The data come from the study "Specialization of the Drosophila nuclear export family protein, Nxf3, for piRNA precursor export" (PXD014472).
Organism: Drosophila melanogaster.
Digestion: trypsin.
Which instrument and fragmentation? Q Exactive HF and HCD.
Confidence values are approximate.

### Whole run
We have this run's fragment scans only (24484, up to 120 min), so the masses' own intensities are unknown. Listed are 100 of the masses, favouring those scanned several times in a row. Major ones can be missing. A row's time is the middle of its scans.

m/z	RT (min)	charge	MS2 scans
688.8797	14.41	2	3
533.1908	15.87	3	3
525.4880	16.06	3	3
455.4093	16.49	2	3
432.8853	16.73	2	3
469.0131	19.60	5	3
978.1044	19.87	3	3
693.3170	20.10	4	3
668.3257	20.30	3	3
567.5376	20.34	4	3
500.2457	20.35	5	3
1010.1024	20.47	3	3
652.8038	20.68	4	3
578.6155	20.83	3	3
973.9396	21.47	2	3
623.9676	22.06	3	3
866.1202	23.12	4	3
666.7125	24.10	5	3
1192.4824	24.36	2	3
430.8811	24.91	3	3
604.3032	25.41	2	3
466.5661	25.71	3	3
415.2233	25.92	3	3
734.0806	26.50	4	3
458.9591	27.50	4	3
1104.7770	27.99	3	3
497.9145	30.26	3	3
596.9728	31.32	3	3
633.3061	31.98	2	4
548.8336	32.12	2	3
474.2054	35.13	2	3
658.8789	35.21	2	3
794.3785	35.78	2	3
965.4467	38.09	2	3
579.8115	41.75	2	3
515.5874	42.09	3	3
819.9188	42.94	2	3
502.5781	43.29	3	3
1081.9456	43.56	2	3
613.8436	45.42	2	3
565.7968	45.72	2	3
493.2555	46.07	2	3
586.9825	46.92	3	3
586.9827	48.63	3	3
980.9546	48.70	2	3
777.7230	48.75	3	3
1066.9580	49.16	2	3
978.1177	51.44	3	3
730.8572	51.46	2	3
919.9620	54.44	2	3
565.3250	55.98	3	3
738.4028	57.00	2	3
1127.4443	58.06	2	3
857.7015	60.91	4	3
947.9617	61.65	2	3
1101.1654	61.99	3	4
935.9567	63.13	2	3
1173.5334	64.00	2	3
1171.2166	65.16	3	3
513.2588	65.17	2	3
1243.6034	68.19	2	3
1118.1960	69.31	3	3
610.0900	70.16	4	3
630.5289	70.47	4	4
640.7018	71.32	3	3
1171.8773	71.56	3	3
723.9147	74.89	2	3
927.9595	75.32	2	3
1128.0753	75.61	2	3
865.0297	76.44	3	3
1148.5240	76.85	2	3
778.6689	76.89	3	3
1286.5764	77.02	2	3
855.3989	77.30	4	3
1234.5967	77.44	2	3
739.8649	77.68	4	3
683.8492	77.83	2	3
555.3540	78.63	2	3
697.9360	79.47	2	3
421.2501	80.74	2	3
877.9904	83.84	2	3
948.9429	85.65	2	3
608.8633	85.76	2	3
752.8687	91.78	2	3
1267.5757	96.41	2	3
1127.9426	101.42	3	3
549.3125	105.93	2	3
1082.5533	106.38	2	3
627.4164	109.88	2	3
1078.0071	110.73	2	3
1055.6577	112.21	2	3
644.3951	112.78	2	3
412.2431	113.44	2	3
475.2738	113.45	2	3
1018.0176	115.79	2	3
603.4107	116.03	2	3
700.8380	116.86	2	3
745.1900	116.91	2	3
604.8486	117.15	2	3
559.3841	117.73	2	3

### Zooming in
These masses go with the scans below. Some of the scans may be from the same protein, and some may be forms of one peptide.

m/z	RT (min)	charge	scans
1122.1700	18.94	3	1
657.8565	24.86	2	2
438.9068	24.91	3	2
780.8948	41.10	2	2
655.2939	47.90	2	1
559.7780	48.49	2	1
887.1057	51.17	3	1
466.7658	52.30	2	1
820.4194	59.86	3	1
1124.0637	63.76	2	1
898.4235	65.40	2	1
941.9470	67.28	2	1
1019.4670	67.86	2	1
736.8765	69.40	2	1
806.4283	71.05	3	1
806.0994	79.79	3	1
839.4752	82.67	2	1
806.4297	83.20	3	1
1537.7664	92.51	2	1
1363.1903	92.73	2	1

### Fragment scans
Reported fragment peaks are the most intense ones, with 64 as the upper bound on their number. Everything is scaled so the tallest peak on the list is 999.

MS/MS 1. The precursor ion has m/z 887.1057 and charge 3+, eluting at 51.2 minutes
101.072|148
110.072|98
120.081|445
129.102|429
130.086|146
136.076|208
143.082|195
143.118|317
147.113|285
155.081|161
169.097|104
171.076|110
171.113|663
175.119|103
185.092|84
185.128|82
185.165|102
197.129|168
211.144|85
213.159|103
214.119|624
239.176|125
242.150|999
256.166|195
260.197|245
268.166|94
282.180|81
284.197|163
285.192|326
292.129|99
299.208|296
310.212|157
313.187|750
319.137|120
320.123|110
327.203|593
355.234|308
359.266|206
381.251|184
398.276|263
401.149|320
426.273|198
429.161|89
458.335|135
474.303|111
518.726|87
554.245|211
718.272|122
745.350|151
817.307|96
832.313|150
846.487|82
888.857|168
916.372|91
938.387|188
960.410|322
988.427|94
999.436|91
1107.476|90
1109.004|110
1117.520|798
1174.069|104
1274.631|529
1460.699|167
Peak labels:
ion	m/z
y1 +K	147.113
y2 +L	260.197
y3 +V	359.266
y4 +V	458.335
y11	1274.631
y20 2+	1117.520
y21 2+ +L	1174.069
b2 +VA	171.113
b3 +A	242.150
b4 +A	313.187
b5 +L	426.273
y1-H2O	129.102
y1-NH3	130.086
y20-NH3 2+	1109.004
a2	143.118
a4	285.192
a5	398.276
internal AAA	214.119
internal AAL	256.166
internal LPG	268.166
internal ALP	282.180
internal AAAL	327.203
internal PGMD	401.149
internal PSED	429.161
immonium Q	101.072
Rank 1: VAAALPGMDSTENKPSEDMQEVVLK
Probability: 0.90

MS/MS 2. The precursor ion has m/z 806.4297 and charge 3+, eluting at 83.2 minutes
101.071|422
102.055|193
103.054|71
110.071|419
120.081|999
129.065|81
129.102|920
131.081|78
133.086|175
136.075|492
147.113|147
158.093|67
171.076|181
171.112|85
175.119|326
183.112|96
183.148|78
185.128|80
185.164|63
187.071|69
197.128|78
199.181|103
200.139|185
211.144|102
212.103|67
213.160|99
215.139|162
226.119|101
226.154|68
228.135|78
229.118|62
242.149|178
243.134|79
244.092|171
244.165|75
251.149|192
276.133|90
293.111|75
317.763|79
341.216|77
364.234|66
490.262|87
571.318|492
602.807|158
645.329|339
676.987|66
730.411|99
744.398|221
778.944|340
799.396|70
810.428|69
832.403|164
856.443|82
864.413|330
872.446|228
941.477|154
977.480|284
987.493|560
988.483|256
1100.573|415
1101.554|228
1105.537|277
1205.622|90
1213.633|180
Peak labels:
ion	m/z
y1 +R	175.119
y5	645.329
y6 +V	744.398
y7 +Q	872.446
y8 +D	987.493
y9 +I	1100.573
y10 +L	1213.633
b4	490.262
b8	864.413
b9 +I	977.480
b10 +Q	1105.537
b11 2+ +V	602.807
y1-NH3	158.093
internal IQV	341.216
immonium Q	101.071
immonium E	102.055
immonium F	120.081
Rank 1: KFDVN[Deamidated]TSAIQVLIDQVNNLER
Probability: 0.90

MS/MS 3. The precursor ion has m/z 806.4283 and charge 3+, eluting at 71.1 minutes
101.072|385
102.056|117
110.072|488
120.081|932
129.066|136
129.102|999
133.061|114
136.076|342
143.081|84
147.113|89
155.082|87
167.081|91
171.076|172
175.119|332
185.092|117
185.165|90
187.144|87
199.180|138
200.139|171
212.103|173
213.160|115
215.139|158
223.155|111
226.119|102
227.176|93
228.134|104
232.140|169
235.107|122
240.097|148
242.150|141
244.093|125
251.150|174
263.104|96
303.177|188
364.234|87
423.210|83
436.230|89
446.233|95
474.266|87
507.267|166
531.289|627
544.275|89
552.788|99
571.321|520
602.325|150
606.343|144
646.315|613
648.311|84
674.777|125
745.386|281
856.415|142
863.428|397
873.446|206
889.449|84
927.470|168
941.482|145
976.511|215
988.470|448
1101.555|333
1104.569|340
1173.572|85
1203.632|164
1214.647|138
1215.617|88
Peak labels:
ion	m/z
y1 +R	175.119
y4 +NLE	531.289
y5 +N[Deamidated]	646.315
y6 +V	745.386
y7 +Q	873.446
y8 +D	988.470
y9 +I	1101.555
y10 +L	1214.647
b8	863.428
b9 +I	976.511
b10 +Q	1104.569
b10 2+	552.788
b11 +V	1203.632
b11 2+	602.325
y7-NH3	856.415
b8-H2O 2+	423.210
b10-NH3 2+	544.275
internal VL-CO	185.165
internal LI-CO	199.180
internal QV-CO	200.139
internal VL	213.160
internal LI	227.176
internal QV	228.134
internal FD-CO	235.107
internal IQ	242.150
internal DQ	244.093
internal FD	263.104
immonium Q	101.072
immonium E	102.056
immonium F	120.081
Rank 1: KFDVNTSAIQVLIDQVN[Deamidated]NLER
Probability: 0.98

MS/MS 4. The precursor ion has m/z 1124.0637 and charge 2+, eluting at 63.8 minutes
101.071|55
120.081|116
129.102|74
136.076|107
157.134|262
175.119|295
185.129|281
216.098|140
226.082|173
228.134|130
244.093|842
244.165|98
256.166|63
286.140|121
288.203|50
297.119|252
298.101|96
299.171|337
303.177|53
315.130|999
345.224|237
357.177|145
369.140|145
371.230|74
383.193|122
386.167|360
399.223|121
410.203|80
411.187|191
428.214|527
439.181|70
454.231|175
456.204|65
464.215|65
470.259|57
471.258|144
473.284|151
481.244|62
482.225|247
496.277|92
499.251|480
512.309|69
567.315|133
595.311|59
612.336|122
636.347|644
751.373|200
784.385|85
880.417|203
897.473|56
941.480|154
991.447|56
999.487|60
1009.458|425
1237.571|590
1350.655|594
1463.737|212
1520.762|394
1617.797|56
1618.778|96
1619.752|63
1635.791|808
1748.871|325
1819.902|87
Peak labels:
ion	m/z
y1 +R	175.119
y2 +L	288.203
y3 +G	345.224
y4 +Q	473.284
y5 +Y	636.347
y6 +D	751.373
y7 +E	880.417
y8 +E	1009.458
y10 +ID	1237.571
y11 +L	1350.655
y12 +L	1463.737
y13 +G	1520.762
y14 +N[Deamidated]	1635.791
y15 +L	1748.871
y16 +A	1819.902
b2 +AI	185.129
b3 +N	299.171
b4 +E	428.214
b5 +A	499.251
b6 +L	612.336
b8 +N[Deamidated]G	784.385
b9 +L	897.473
y8-H2O	991.447
b4-H2O	410.203
b4-NH3	411.187
b5-H2O	481.244
b5-NH3	482.225
b6-NH3	595.311
a2	157.134
a5	471.258
internal NE-CO	216.098
internal NE-H2O	226.082
internal IN	228.134
internal NE	244.093
internal LN[Deamidated]G	286.140
internal NEA-H2O	297.119
internal NEA	315.130
internal INE	357.177
internal LN[Deamidated]GL	399.223
immonium Q	101.071
immonium Y	136.076
Rank 1: AINEALN[Deamidated]GLLIDEEDYQGLR
Probability: 0.99

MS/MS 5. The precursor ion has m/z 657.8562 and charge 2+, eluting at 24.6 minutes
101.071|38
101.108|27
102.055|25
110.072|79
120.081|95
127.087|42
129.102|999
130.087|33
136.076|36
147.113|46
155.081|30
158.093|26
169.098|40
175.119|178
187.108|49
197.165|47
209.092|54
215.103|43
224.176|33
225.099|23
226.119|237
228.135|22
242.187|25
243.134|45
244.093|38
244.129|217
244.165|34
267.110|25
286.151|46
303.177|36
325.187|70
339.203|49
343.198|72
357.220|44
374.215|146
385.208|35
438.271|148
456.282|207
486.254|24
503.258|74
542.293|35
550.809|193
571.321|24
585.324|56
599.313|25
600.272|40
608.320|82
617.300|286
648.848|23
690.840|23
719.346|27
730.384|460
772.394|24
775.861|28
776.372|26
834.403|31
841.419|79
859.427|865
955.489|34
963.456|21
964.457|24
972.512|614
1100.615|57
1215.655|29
Peak labels:
ion	m/z
y1 +R	175.119
y2 +Q	303.177
y3 +A	374.215
y4 +E	503.258
y5 +N	617.300
y6 +L	730.384
y7 +E	859.427
y8 +L	972.512
y9 +K	1100.615
y9 2+	550.809
y10 2+ +D	608.320
b2 +VD	215.103
b3 +K	343.198
b4 +L	456.282
b5 +E	585.324
y1-NH3	158.093
y2-NH3	286.151
y5-NH3	600.272
y7-H2O	841.419
y8-NH3	955.489
y9-NH3 2+	542.293
y10-H2O 2+	599.313
b3-H2O	325.187
b4-H2O	438.271
a2	187.108
precursor-H2O 2+	648.848
internal LN	228.135
internal KL	242.187
internal LE	243.134
internal NE	244.093
internal DK	244.129
internal DKLE	486.254
immonium Q	101.071
immonium K	101.108
immonium E	102.055
Rank 1: VDKLELNEAQR
Probability: 0.99

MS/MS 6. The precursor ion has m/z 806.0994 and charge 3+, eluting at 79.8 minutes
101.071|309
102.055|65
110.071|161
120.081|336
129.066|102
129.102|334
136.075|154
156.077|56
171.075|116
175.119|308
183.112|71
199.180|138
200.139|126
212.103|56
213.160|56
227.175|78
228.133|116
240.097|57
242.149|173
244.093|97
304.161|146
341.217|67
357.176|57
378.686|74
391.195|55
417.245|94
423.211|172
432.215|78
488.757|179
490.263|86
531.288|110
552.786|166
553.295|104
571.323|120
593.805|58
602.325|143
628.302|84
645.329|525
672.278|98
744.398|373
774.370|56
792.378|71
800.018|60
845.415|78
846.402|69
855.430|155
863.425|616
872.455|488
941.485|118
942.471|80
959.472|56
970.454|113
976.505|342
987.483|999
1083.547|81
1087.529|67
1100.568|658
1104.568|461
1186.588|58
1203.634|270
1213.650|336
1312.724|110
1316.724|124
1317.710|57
Compared with scan 3, the neutral mass is about 0.99 Da lighter. The peaks in common include scan 3's b8, b9, b10, b10 2+, b11, b11 2+, y1 and y4. Moved by the same mass: scan 3's y5 to 645.329, y6 to 744.398, y7 to 872.455, y8 to 987.483, y9 to 1100.568.
Peak labels:
ion	m/z
y1 +R	175.119
y2 +E	304.161
y3 +L	417.245
y4 +N	531.288
y5 +N	645.329
y6 +V	744.398
y7 +Q	872.455
y8 +D	987.483
y9 +I	1100.568
y10 +L	1213.650
y11 +V	1312.724
b3 +KFD	391.195
b4 +V	490.263
b8	863.425
b8 2+	432.215
b9 +I	976.505
b9 2+	488.757
b10 +Q	1104.568
b10 2+	552.786
b11 +V	1203.634
b11 2+	602.325
b12 +L	1316.724
y5-NH3	628.302
y7-NH3	855.430
y8-NH3	970.454
y9-NH3	1083.547
b7-H2O	774.370
b8-H2O	845.415
b8-NH3	846.402
b8-H2O 2+	423.211
b9-NH3	959.472
b10-NH3	1087.529
b11-NH3 2+	593.805
internal LI-CO	199.180
internal QV-CO	200.139
internal VL	213.160
internal LI	227.175
internal QV	228.133
internal IQ	242.149
internal DQ	244.093
internal IQV	341.217
internal IDQ	357.176
immonium Q	101.071
immonium E	102.055
immonium F	120.081
Rank 1: KFDVNTSAIQVLIDQVNNLER
Probability: 0.99

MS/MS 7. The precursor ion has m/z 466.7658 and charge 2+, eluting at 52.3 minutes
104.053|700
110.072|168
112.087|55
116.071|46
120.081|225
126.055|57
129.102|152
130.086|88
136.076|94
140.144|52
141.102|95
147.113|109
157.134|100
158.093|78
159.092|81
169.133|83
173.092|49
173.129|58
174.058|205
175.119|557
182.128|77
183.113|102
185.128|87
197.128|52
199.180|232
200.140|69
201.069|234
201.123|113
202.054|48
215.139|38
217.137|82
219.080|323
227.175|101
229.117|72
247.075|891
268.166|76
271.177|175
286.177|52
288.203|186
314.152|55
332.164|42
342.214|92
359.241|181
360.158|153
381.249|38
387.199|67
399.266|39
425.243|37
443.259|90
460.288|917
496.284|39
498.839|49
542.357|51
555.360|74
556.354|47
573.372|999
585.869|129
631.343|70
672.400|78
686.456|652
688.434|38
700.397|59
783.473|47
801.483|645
Peak labels:
ion	m/z
y1 +R	175.119
y2 +I	288.203
y3 +A	359.241
y4 +T	460.288
y5 +L	573.372
y6 +I	686.456
y7 +D	801.483
b2 +MD	247.075
b3 +I	360.158
y1-NH3	158.093
y2-NH3	271.177
y3-NH3	342.214
y4-NH3	443.259
y5-H2O	555.360
y7-H2O	783.473
a2	219.080
a3	332.164
internal AI-CO	157.134
internal TA	173.092
internal AI	185.128
internal LT-H2O	197.128
internal IL-CO	199.180
internal DI-CO	201.123
internal LT	215.139
internal IL	227.175
internal DI	229.117
internal LTA-H2O	268.166
internal LTA	286.177
immonium M	104.053
immonium R-NH3	112.087
Rank 1: MDILTAIR
Probability: 0.99

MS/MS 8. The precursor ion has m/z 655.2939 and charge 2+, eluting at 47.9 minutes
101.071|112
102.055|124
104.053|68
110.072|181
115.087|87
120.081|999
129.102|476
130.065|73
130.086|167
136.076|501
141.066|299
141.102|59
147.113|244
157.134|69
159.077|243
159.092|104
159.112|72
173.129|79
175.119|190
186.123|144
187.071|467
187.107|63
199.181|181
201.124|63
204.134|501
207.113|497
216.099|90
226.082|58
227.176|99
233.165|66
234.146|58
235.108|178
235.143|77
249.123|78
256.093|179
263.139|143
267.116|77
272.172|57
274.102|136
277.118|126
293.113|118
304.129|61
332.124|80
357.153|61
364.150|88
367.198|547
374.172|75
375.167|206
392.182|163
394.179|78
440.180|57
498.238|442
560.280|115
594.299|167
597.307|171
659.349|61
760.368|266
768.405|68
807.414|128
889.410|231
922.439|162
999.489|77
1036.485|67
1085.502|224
Peak labels:
ion	m/z
y1 +K	147.113
y2 +G	204.134
y3 +Y	367.198
y4 +M	498.238
y5 +V	597.307
y6 +Y	760.368
y7 +E	889.410
y8 +F	1036.485
b2 +AD	187.071
b3 +S	274.102
y1-H2O	129.102
y1-NH3	130.086
y2-H2O	186.123
y2-NH3	187.107
b3-H2O	256.093
a2	159.077
internal SF-CO	207.113
internal SF	235.108
internal YV-CO	235.143
internal FE-CO	249.123
internal YV	263.139
internal FE	277.118
internal EY	293.113
internal SFE	364.150
internal EYV-H2O	374.172
internal EYV	392.182
internal YVM	394.179
internal FEY	440.180
immonium E	102.055
immonium M	104.053
immonium F	120.081
immonium Y	136.076
Rank 1: ADSFEYVMYGK
Probability: 0.99

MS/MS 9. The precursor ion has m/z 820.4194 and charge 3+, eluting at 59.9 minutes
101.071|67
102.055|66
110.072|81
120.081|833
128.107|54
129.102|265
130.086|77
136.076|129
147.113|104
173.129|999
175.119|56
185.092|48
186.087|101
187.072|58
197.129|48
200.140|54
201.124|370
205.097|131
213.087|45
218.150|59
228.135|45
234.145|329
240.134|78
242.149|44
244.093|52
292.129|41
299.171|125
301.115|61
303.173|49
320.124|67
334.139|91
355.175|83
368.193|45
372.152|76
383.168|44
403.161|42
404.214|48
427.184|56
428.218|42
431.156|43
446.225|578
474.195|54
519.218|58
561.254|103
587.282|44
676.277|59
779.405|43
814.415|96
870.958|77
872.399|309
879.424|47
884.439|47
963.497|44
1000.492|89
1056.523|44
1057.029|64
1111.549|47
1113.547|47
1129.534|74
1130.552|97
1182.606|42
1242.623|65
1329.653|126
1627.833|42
Peak labels:
ion	m/z
y1 +K	147.113
y2 +S	234.145
y4 +PD	446.225
y5 +D	561.254
y6 +D	676.277
y8 +PV	872.399
y9 +K	1000.492
y10 +E	1129.534
y11 +I	1242.623
y12 +S	1329.653
y15 +ANL	1627.833
y15 2+	814.415
y16 2+ +L	870.958
y18 2+ +NA	963.497
y20 2+ +GE	1056.523
b2 +SI	201.124
b21 2+	1113.547
y1-H2O	129.102
y1-NH3	130.086
y4-H2O	428.218
a2	173.129
internal DP-CO	185.092
internal NA	186.087
internal GE	187.072
internal PV	197.129
internal NL-CO	200.140
internal FG	205.097
internal DP	213.087
internal NL	228.135
internal EN	244.093
internal NAL	299.171
internal GEN	301.115
internal FGE	334.139
internal GENA	372.152
internal PVDD	427.184
immonium E	102.055
immonium F	120.081
y20 2+ M+1	1057.029
Rank 1: SIFGENALANLSIEKPVDDPDSK
Probability: 0.99

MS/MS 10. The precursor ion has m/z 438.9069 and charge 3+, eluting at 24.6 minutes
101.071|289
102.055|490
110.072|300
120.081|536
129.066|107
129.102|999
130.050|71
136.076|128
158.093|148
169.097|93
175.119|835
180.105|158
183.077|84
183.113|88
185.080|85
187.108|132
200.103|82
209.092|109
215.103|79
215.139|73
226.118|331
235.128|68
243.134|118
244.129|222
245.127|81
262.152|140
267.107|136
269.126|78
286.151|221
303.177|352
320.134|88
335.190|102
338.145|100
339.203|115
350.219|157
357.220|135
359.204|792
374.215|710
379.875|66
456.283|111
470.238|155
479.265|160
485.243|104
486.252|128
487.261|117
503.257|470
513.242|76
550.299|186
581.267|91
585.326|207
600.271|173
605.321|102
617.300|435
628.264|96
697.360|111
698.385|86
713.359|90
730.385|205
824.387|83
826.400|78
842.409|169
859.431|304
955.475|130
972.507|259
The same neutral mass as scan 5, in a different charge state and at about the same time. The peaks in common include that scan's y1, y2, y3, y4, y5, y6, y7 and y8.
Peak labels:
ion	m/z
y1 +R	175.119
y2 +Q	303.177
y3 +A	374.215
y4 +E	503.257
y5 +N	617.300
y6 +L	730.385
y7 +E	859.431
y8 +L	972.507
b2 +VD	215.103
b4 +KL	456.283
b5 +E	585.326
y1-NH3	158.093
y2-NH3	286.151
y4-H2O	485.243
y5-NH3	600.271
y6-NH3	713.359
a2	187.108
immonium Q	101.071
immonium E	102.055
Rank 1: VDKLELNEAQR
Probability: 0.99

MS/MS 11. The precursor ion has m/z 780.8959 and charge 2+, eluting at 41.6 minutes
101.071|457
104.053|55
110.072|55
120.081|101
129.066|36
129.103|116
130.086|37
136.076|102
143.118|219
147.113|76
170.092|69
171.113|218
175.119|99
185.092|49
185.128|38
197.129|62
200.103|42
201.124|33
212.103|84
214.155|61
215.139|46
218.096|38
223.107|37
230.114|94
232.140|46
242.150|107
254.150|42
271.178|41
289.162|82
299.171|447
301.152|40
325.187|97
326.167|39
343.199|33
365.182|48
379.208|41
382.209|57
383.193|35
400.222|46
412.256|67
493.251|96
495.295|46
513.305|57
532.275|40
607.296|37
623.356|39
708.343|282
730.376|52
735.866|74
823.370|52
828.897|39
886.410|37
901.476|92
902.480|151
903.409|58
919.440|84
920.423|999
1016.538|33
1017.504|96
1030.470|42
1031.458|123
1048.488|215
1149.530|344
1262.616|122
Peak labels: none made
Rank 1: unidentified

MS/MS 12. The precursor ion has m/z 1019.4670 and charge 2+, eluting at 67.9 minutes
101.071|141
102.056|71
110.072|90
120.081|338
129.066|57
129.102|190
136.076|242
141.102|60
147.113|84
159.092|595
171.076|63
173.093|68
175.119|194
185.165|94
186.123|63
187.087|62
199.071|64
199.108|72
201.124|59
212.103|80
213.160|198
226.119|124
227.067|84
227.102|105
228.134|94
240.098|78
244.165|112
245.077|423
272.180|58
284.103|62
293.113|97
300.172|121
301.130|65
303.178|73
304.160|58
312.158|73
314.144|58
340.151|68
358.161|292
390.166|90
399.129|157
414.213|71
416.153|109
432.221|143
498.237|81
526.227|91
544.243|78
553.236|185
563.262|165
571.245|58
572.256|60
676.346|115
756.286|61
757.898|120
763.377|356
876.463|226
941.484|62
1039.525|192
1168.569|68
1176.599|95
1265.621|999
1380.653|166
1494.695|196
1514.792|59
Peak labels:
ion	m/z
y1 +R	175.119
y2 +E	304.160
y3 +Q	432.221
y4 +M	563.262
y5 +L	676.346
y6 +S	763.377
y7 +L	876.463
y8 +Y	1039.525
y9 +E	1168.569
y10 +P	1265.621
y11 +D	1380.653
y12 +N	1494.695
b2 +ED	245.077
b3 +L	358.161
b4 +W	544.243
y3-H2O	414.213
b2-H2O	227.067
b3-H2O	340.151
b4-H2O	526.227
b6-NH3	756.286
a1	102.056
internal PE-CO	199.108
internal LS	201.124
internal PE	227.102
internal EY	293.113
internal LW	300.172
internal WN	301.130
internal PEY	390.166
immonium Q	101.071
immonium Y	136.076
immonium W	159.092
Rank 1: EDLWNDPEYLSLMQER
Probability: 0.99

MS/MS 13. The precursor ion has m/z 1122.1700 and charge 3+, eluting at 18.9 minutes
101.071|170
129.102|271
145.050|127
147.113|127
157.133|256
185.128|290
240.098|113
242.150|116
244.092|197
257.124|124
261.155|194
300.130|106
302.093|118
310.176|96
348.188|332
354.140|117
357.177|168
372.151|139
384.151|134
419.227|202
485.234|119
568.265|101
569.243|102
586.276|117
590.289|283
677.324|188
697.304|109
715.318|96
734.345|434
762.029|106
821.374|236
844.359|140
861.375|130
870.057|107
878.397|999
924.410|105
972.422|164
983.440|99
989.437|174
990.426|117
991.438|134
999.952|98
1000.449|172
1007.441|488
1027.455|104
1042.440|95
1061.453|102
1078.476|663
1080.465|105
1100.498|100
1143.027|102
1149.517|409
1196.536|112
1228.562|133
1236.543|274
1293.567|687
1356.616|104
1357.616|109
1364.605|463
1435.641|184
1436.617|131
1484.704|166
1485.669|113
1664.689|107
Peak labels:
ion	m/z
y1 +K	147.113
y2 +N	261.155
y3 +S	348.188
y4 +A	419.227
y6 +GN	590.289
y7 +S	677.324
y8 +G	734.345
y9 +S	821.374
y10 +G	878.397
y11 +E	1007.441
y12 +A	1078.476
y13 +A	1149.517
y14 +S	1236.543
y15 +G	1293.567
y16 +A	1364.605
y17 +A	1435.641
y20 +GGN[Deamidated]	1664.689
y27 2+	1196.536
b2 +LA	185.128
b3 +G	242.150
b4 +D	357.177
b5 +Q	485.234
b6 +T	586.276
b7 +E	715.318
b8 +E	844.359
b9 +Q	972.422
b13	1484.704
b20 2+	1000.449
y1-H2O	129.102
y10-NH3	861.375
y11-H2O	989.437
y12-NH3	1061.453
b6-H2O	568.265
b20-H2O 2+	991.438
b21-NH3 2+	1027.455
a2	157.133
internal DQ	244.092
internal QQ	257.124
internal AGDQ	372.151
immonium Q	101.071
Rank 1: LAGDQTEEQKQQQGSAGGN[Deamidated]AAGSAAEGSGSGNASNK isolated at M+1
Probability: 0.55
Runners-up: LAGDQTEEQKQQ[Deamidated]QGSAGGNAAGSAAEGSGSGNASNK isolated at M+1 (prob. 0.35)

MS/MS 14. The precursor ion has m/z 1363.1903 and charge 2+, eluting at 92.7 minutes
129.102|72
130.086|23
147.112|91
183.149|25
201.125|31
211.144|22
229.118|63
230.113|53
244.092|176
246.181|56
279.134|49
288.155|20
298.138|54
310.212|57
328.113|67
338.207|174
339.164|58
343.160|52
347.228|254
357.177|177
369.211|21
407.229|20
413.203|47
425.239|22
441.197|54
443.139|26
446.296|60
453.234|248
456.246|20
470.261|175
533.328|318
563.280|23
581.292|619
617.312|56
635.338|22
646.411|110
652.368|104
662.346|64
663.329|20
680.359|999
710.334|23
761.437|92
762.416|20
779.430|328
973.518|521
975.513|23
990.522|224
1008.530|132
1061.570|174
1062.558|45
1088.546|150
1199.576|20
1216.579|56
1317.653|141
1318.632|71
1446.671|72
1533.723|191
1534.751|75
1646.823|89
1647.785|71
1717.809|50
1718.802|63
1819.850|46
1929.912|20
Peak labels:
ion	m/z
y1 +K	147.112
y2 +V	246.181
y3 +T	347.228
y4 +V	446.296
y5 +S	533.328
y6 +I	646.411
y7 +D	761.437
y9 +PD	973.518
y10 +D	1088.546
y12 +TQ	1317.653
y14 +SE	1533.723
b3 +[Gln->pyro-Glu]-QLI	338.207
b4 +D	453.234
b5 +Q	581.292
b6 +V	680.359
b7 +V	779.430
b9 +QT	1008.530
y1-H2O	129.102
y1-NH3	130.086
y11-NH3	1199.576
y18-NH3	1929.912
b5-H2O	563.280
b6-H2O	662.346
b6-NH3	663.329
b9-H2O	990.522
a3	310.212
a4	425.239
a6	652.368
internal LS	201.125
internal ID	229.118
internal QT	230.113
internal DQ	244.092
internal SVT	288.155
internal DPD	328.113
internal DQV	343.160
internal IDQ	357.177
internal PDDI	441.197
internal DPDD	443.139
internal IDQV	456.246
internal LIDQ	470.261
Rank 1: [Gln->pyro-Glu]-QLIDQVVQTALSETQDPDDISVTVK
Probability: 0.99

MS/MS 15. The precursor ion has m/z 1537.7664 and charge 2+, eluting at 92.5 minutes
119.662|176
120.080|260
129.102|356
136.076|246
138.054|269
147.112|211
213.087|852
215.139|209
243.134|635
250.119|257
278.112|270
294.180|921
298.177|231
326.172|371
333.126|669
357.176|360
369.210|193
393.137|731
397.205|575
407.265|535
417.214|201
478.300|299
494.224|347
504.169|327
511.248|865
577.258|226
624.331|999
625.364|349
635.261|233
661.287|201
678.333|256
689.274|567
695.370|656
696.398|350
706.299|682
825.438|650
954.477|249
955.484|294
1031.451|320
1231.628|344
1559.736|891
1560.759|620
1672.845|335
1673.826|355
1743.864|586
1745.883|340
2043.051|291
Peak labels:
ion	m/z
y1 +K	147.112
y2 +F	294.180
y3 +I	407.265
y4 +A	478.300
y5 +F	625.364
y6 +A	696.398
y7 +E	825.438
y8 +E	954.477
y13	1559.736
y14 +I	1672.845
y15 +A	1743.864
b2 +LE	243.134
b3 +N	357.176
b5 +YD	635.261
b6 +A	706.299
b9 +PDI	1031.451
y1-H2O	129.102
b6-NH3	689.274
a2	215.139
internal NYD	393.137
internal APDI	397.205
internal PDIAN	511.248
internal PDIANI	624.331
immonium F	120.080
immonium Y	136.076
y8 M+1	955.484
Rank 1: LENYDAPDIANIAISNQLYEEAFAIFK isolated at M+2
Probability: 0.60
Runners-up: LENYDAPDIAN[Deamidated]IAISNQLYEEAFAIFK isolated at M+1 (prob. 0.30); LENYDAPDIANIAISN[Deamidated]QLYEEAFAIFK isolated at M+1 (prob. 0.05)
The extra dalton could be deamidation or an isotope peak.

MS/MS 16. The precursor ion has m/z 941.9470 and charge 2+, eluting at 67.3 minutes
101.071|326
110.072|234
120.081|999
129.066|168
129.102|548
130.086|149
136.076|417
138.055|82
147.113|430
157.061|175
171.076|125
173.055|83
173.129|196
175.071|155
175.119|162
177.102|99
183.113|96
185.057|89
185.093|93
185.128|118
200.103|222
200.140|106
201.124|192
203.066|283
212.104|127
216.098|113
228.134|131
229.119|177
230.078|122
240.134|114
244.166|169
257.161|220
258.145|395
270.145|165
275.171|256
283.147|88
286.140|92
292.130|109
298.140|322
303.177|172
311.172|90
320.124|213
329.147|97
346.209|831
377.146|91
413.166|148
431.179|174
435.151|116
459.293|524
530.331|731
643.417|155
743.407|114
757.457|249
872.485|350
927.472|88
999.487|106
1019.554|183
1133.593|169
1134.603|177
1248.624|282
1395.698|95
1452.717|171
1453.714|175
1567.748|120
Peak labels:
ion	m/z
y1 +K	147.113
y2 +Q	275.171
y3 +A	346.209
y4 +L	459.293
y5 +A	530.331
y6 +I	643.417
y7 +N	757.457
y8 +D	872.485
y9 +F	1019.554
y10 +N	1133.593
y11 +D	1248.624
y12 +F	1395.698
y13 +G	1452.717
y14 +D	1567.748
b2 +N[Deamidated]S	203.066
b4 +ID	431.179
y1-H2O	129.102
y1-NH3	130.086
y2-H2O	257.161
y2-NH3	258.145
b2-H2O	185.057
b3-H2O	298.140
b4-H2O	413.166
a2	175.071
internal DG	173.055
internal SI-CO	173.129
internal SI-H2O	183.113
internal IA	185.128
internal AQ	200.103
internal NI-CO	200.140
internal SI	201.124
internal NI	228.134
internal ID	229.119
internal DN	230.078
internal IDG	286.140
internal DGF	320.124
internal FDN	377.146
internal DGFD	435.151
immonium Q	101.071
immonium F	120.081
y10 M+1	1134.603
y13 M+1	1453.714
Rank 1: N[Deamidated]SIDGFDNFDNIALAQK
Probability: 0.98

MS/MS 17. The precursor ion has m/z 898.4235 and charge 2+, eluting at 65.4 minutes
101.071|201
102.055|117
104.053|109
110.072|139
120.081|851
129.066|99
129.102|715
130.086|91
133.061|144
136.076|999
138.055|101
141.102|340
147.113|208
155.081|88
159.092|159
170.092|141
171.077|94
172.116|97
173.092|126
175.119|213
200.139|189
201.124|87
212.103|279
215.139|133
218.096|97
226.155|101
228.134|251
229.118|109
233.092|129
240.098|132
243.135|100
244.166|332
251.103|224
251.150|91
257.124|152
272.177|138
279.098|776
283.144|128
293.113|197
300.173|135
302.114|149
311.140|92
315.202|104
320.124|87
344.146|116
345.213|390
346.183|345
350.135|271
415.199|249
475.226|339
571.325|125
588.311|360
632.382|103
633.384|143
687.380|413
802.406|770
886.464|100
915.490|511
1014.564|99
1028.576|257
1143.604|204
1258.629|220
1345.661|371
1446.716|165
Peak labels:
ion	m/z
y1 +R	175.119
y3 +GN	346.183
y4 +E	475.226
y5 +I	588.311
y6 +V	687.380
y7 +D	802.406
y8 +I	915.490
y9 +L	1028.576
y10 +D	1143.604
y11 +D	1258.629
y12 +S	1345.661
y13 +T	1446.716
b2 +YD	279.098
b3 +A	350.135
a2	251.103
internal AT-H2O	155.081
internal AT	173.092
internal DL-CO	201.124
internal IE-CO	215.139
internal DL	229.118
internal IE	243.135
internal DDL	344.146
immonium E	102.055
immonium Y	136.076
Rank 1: YDATSDDLIDVIEGNR
Probability: 0.99

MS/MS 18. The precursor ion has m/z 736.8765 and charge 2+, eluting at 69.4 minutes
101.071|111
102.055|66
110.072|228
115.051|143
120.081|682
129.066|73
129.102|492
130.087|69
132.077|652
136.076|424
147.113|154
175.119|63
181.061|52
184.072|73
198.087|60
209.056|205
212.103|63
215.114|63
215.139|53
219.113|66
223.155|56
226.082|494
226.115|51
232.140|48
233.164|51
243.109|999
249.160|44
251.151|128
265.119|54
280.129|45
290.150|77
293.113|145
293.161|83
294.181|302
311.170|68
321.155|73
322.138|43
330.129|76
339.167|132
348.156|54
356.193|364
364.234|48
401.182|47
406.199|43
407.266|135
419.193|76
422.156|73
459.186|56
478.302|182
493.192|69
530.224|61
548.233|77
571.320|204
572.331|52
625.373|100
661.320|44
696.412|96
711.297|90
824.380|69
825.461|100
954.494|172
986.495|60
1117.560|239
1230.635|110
Peak labels:
ion	m/z
y1 +K	147.113
y2 +F	294.181
y3 +I	407.266
y4 +A	478.302
y5 +F	625.373
y6 +A	696.412
y8 +EE	954.494
y9 +Y	1117.560
y10 +L	1230.635
b2 +NQ	243.109
b3 +L	356.193
y1-H2O	129.102
y1-NH3	130.087
b2-NH3	226.082
b3-NH3	339.167
a2	215.114
internal AF	219.113
internal YE-CO	265.119
internal AFA	290.150
internal YE	293.113
internal EEA	330.129
internal EAF	348.156
internal LYE	406.199
internal EAFA	419.193
internal YEE	422.156
internal YEEA	493.192
immonium Q	101.071
immonium E	102.055
immonium F	120.081
immonium Y	136.076
Rank 1: NQLYEEAFAIFK
Probability: 0.99

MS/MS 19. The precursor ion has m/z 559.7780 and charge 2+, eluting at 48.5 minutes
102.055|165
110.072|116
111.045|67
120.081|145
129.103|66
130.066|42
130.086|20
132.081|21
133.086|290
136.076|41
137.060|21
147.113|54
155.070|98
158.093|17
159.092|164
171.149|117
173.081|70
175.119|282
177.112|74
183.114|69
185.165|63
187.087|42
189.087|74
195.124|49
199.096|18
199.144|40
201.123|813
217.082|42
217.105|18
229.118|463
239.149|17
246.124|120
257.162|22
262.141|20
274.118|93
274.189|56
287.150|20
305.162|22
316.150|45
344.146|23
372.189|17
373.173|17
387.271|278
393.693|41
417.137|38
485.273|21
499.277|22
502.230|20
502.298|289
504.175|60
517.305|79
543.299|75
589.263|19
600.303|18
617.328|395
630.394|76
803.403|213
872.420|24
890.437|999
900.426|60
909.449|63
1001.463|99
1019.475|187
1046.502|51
Peak labels:
ion	m/z
y1 +R	175.119
y2 +V	274.189
y3 +L	387.271
y4 +D	502.298
y5 +D	617.328
y6 +W	803.403
y7 +S	890.437
y8 +E	1019.475
b2 +VE	229.118
b3 +S	316.150
b4 +W	502.230
y1-NH3	158.093
y2-NH3	257.162
y4-NH3	485.273
y5-NH3	600.303
y6-NH3 2+	393.693
y7-H2O	872.420
y8-H2O	1001.463
a2	201.123
internal ES-CO	189.087
internal ES	217.082
internal SW-CO	246.124
internal SW	274.118
internal DDL	344.146
internal WDD	417.137
internal SWDD	504.175
immonium E	102.055
immonium W	159.092
Rank 1: VESWDDLVR
Probability: 0.99

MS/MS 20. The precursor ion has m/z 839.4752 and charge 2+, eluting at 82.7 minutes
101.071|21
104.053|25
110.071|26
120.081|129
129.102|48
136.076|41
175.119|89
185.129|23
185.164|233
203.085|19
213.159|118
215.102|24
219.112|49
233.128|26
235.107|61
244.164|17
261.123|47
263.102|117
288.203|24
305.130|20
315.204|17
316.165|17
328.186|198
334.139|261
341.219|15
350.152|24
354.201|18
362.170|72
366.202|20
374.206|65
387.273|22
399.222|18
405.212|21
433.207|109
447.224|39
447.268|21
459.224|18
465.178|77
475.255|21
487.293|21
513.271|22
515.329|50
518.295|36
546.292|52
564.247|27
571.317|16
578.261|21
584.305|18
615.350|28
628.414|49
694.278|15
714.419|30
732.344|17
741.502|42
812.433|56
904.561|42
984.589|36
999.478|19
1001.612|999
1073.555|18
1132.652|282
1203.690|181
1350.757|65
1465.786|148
Peak labels:
ion	m/z
y1 +R	175.119
y2 +L	288.203
y3 +V	387.273
y4 +Q	515.329
y5 +I	628.414
y6 +L	741.502
y7 +Y	904.561
y8 +P	1001.612
y9 +M	1132.652
y10 +A	1203.690
y11 +F	1350.757
y12 +D	1465.786
b2 +IV	213.159
b3 +D	328.186
b4 +F	475.255
b5 +A	546.292
y8-NH3	984.589
a2	185.164
a5	518.295
internal AM	203.085
internal VD	215.102
internal FA	219.112
internal PY-CO	233.128
internal DF-CO	235.107
internal PY	261.123
internal DF	263.102
internal DFA	334.139
internal IQV	341.219
internal FAM	350.152
internal VDF	362.170
internal PYL	374.206
internal VDFA	433.207
internal DFAM	465.178
internal PYLI	487.293
internal PYLIQ	615.350
internal PYLIQV	714.419
immonium Q	101.071
immonium M	104.053
immonium F	120.081
immonium Y	136.076
Rank 1: IVDFAMPYLIQVLR
Probability: 0.99

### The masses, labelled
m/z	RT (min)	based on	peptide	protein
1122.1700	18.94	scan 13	LAGDQTEEQKQQQGSAGGN[Deamidated]AAGSAAEGSGSGNASNK isolated at M+1 (uncertain)	betaCOP
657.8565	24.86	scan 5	VDKLELNEAQR	Chc
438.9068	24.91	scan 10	VDKLELNEAQR	Chc
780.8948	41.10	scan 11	unassigned	-
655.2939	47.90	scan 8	ADSFEYVMYGK	Polr2H
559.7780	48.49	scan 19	VESWDDLVR	Chc
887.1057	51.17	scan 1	VAAALPGMDSTENKPSEDMQEVVLK	Rab6
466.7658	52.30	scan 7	MDILTAIR	Drp1
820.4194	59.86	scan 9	SIFGENALANLSIEKPVDDPDSK	betaCOP
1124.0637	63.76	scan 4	AINEALN[Deamidated]GLLIDEEDYQGLR	Chc
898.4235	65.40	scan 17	YDATSDDLIDVIEGNR	128up
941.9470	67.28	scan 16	N[Deamidated]SIDGFDNFDNIALAQK	Chc
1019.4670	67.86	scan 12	EDLWNDPEYLSLMQER	Nipsnap
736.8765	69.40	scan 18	NQLYEEAFAIFK	Chc
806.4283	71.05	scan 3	KFDVNTSAIQVLIDQVN[Deamidated]NLER	Chc
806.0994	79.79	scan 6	KFDVNTSAIQVLIDQVNNLER	Chc
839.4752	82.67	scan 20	IVDFAMPYLIQVLR	Chc
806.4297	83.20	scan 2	KFDVN[Deamidated]TSAIQVLIDQVNNLER	Chc
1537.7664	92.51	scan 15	LENYDAPDIANIAISNQLYEEAFAIFK isolated at M+2 (uncertain)	Chc
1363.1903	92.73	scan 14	[Gln->pyro-Glu]-QLIDQVVQTALSETQDPDDISVTVK	Chc

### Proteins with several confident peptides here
- Scans 2, 3, 4, 5, 6, 10, 14, 15, 16, 18, 19 and 20: 9 peptides of Clathrin heavy chain (Chc, P29742). These scans cover residues 970-994, 1048-1095, 1148-1156, 1463-1499, 1592-1605 and 1611-1621 of its 1678 residues.
- Scans 9 and 13: 2 peptides of Coatomer subunit beta (betaCOP, P45437). These scans cover residues 492-527 and 909-931 of its 964 residues.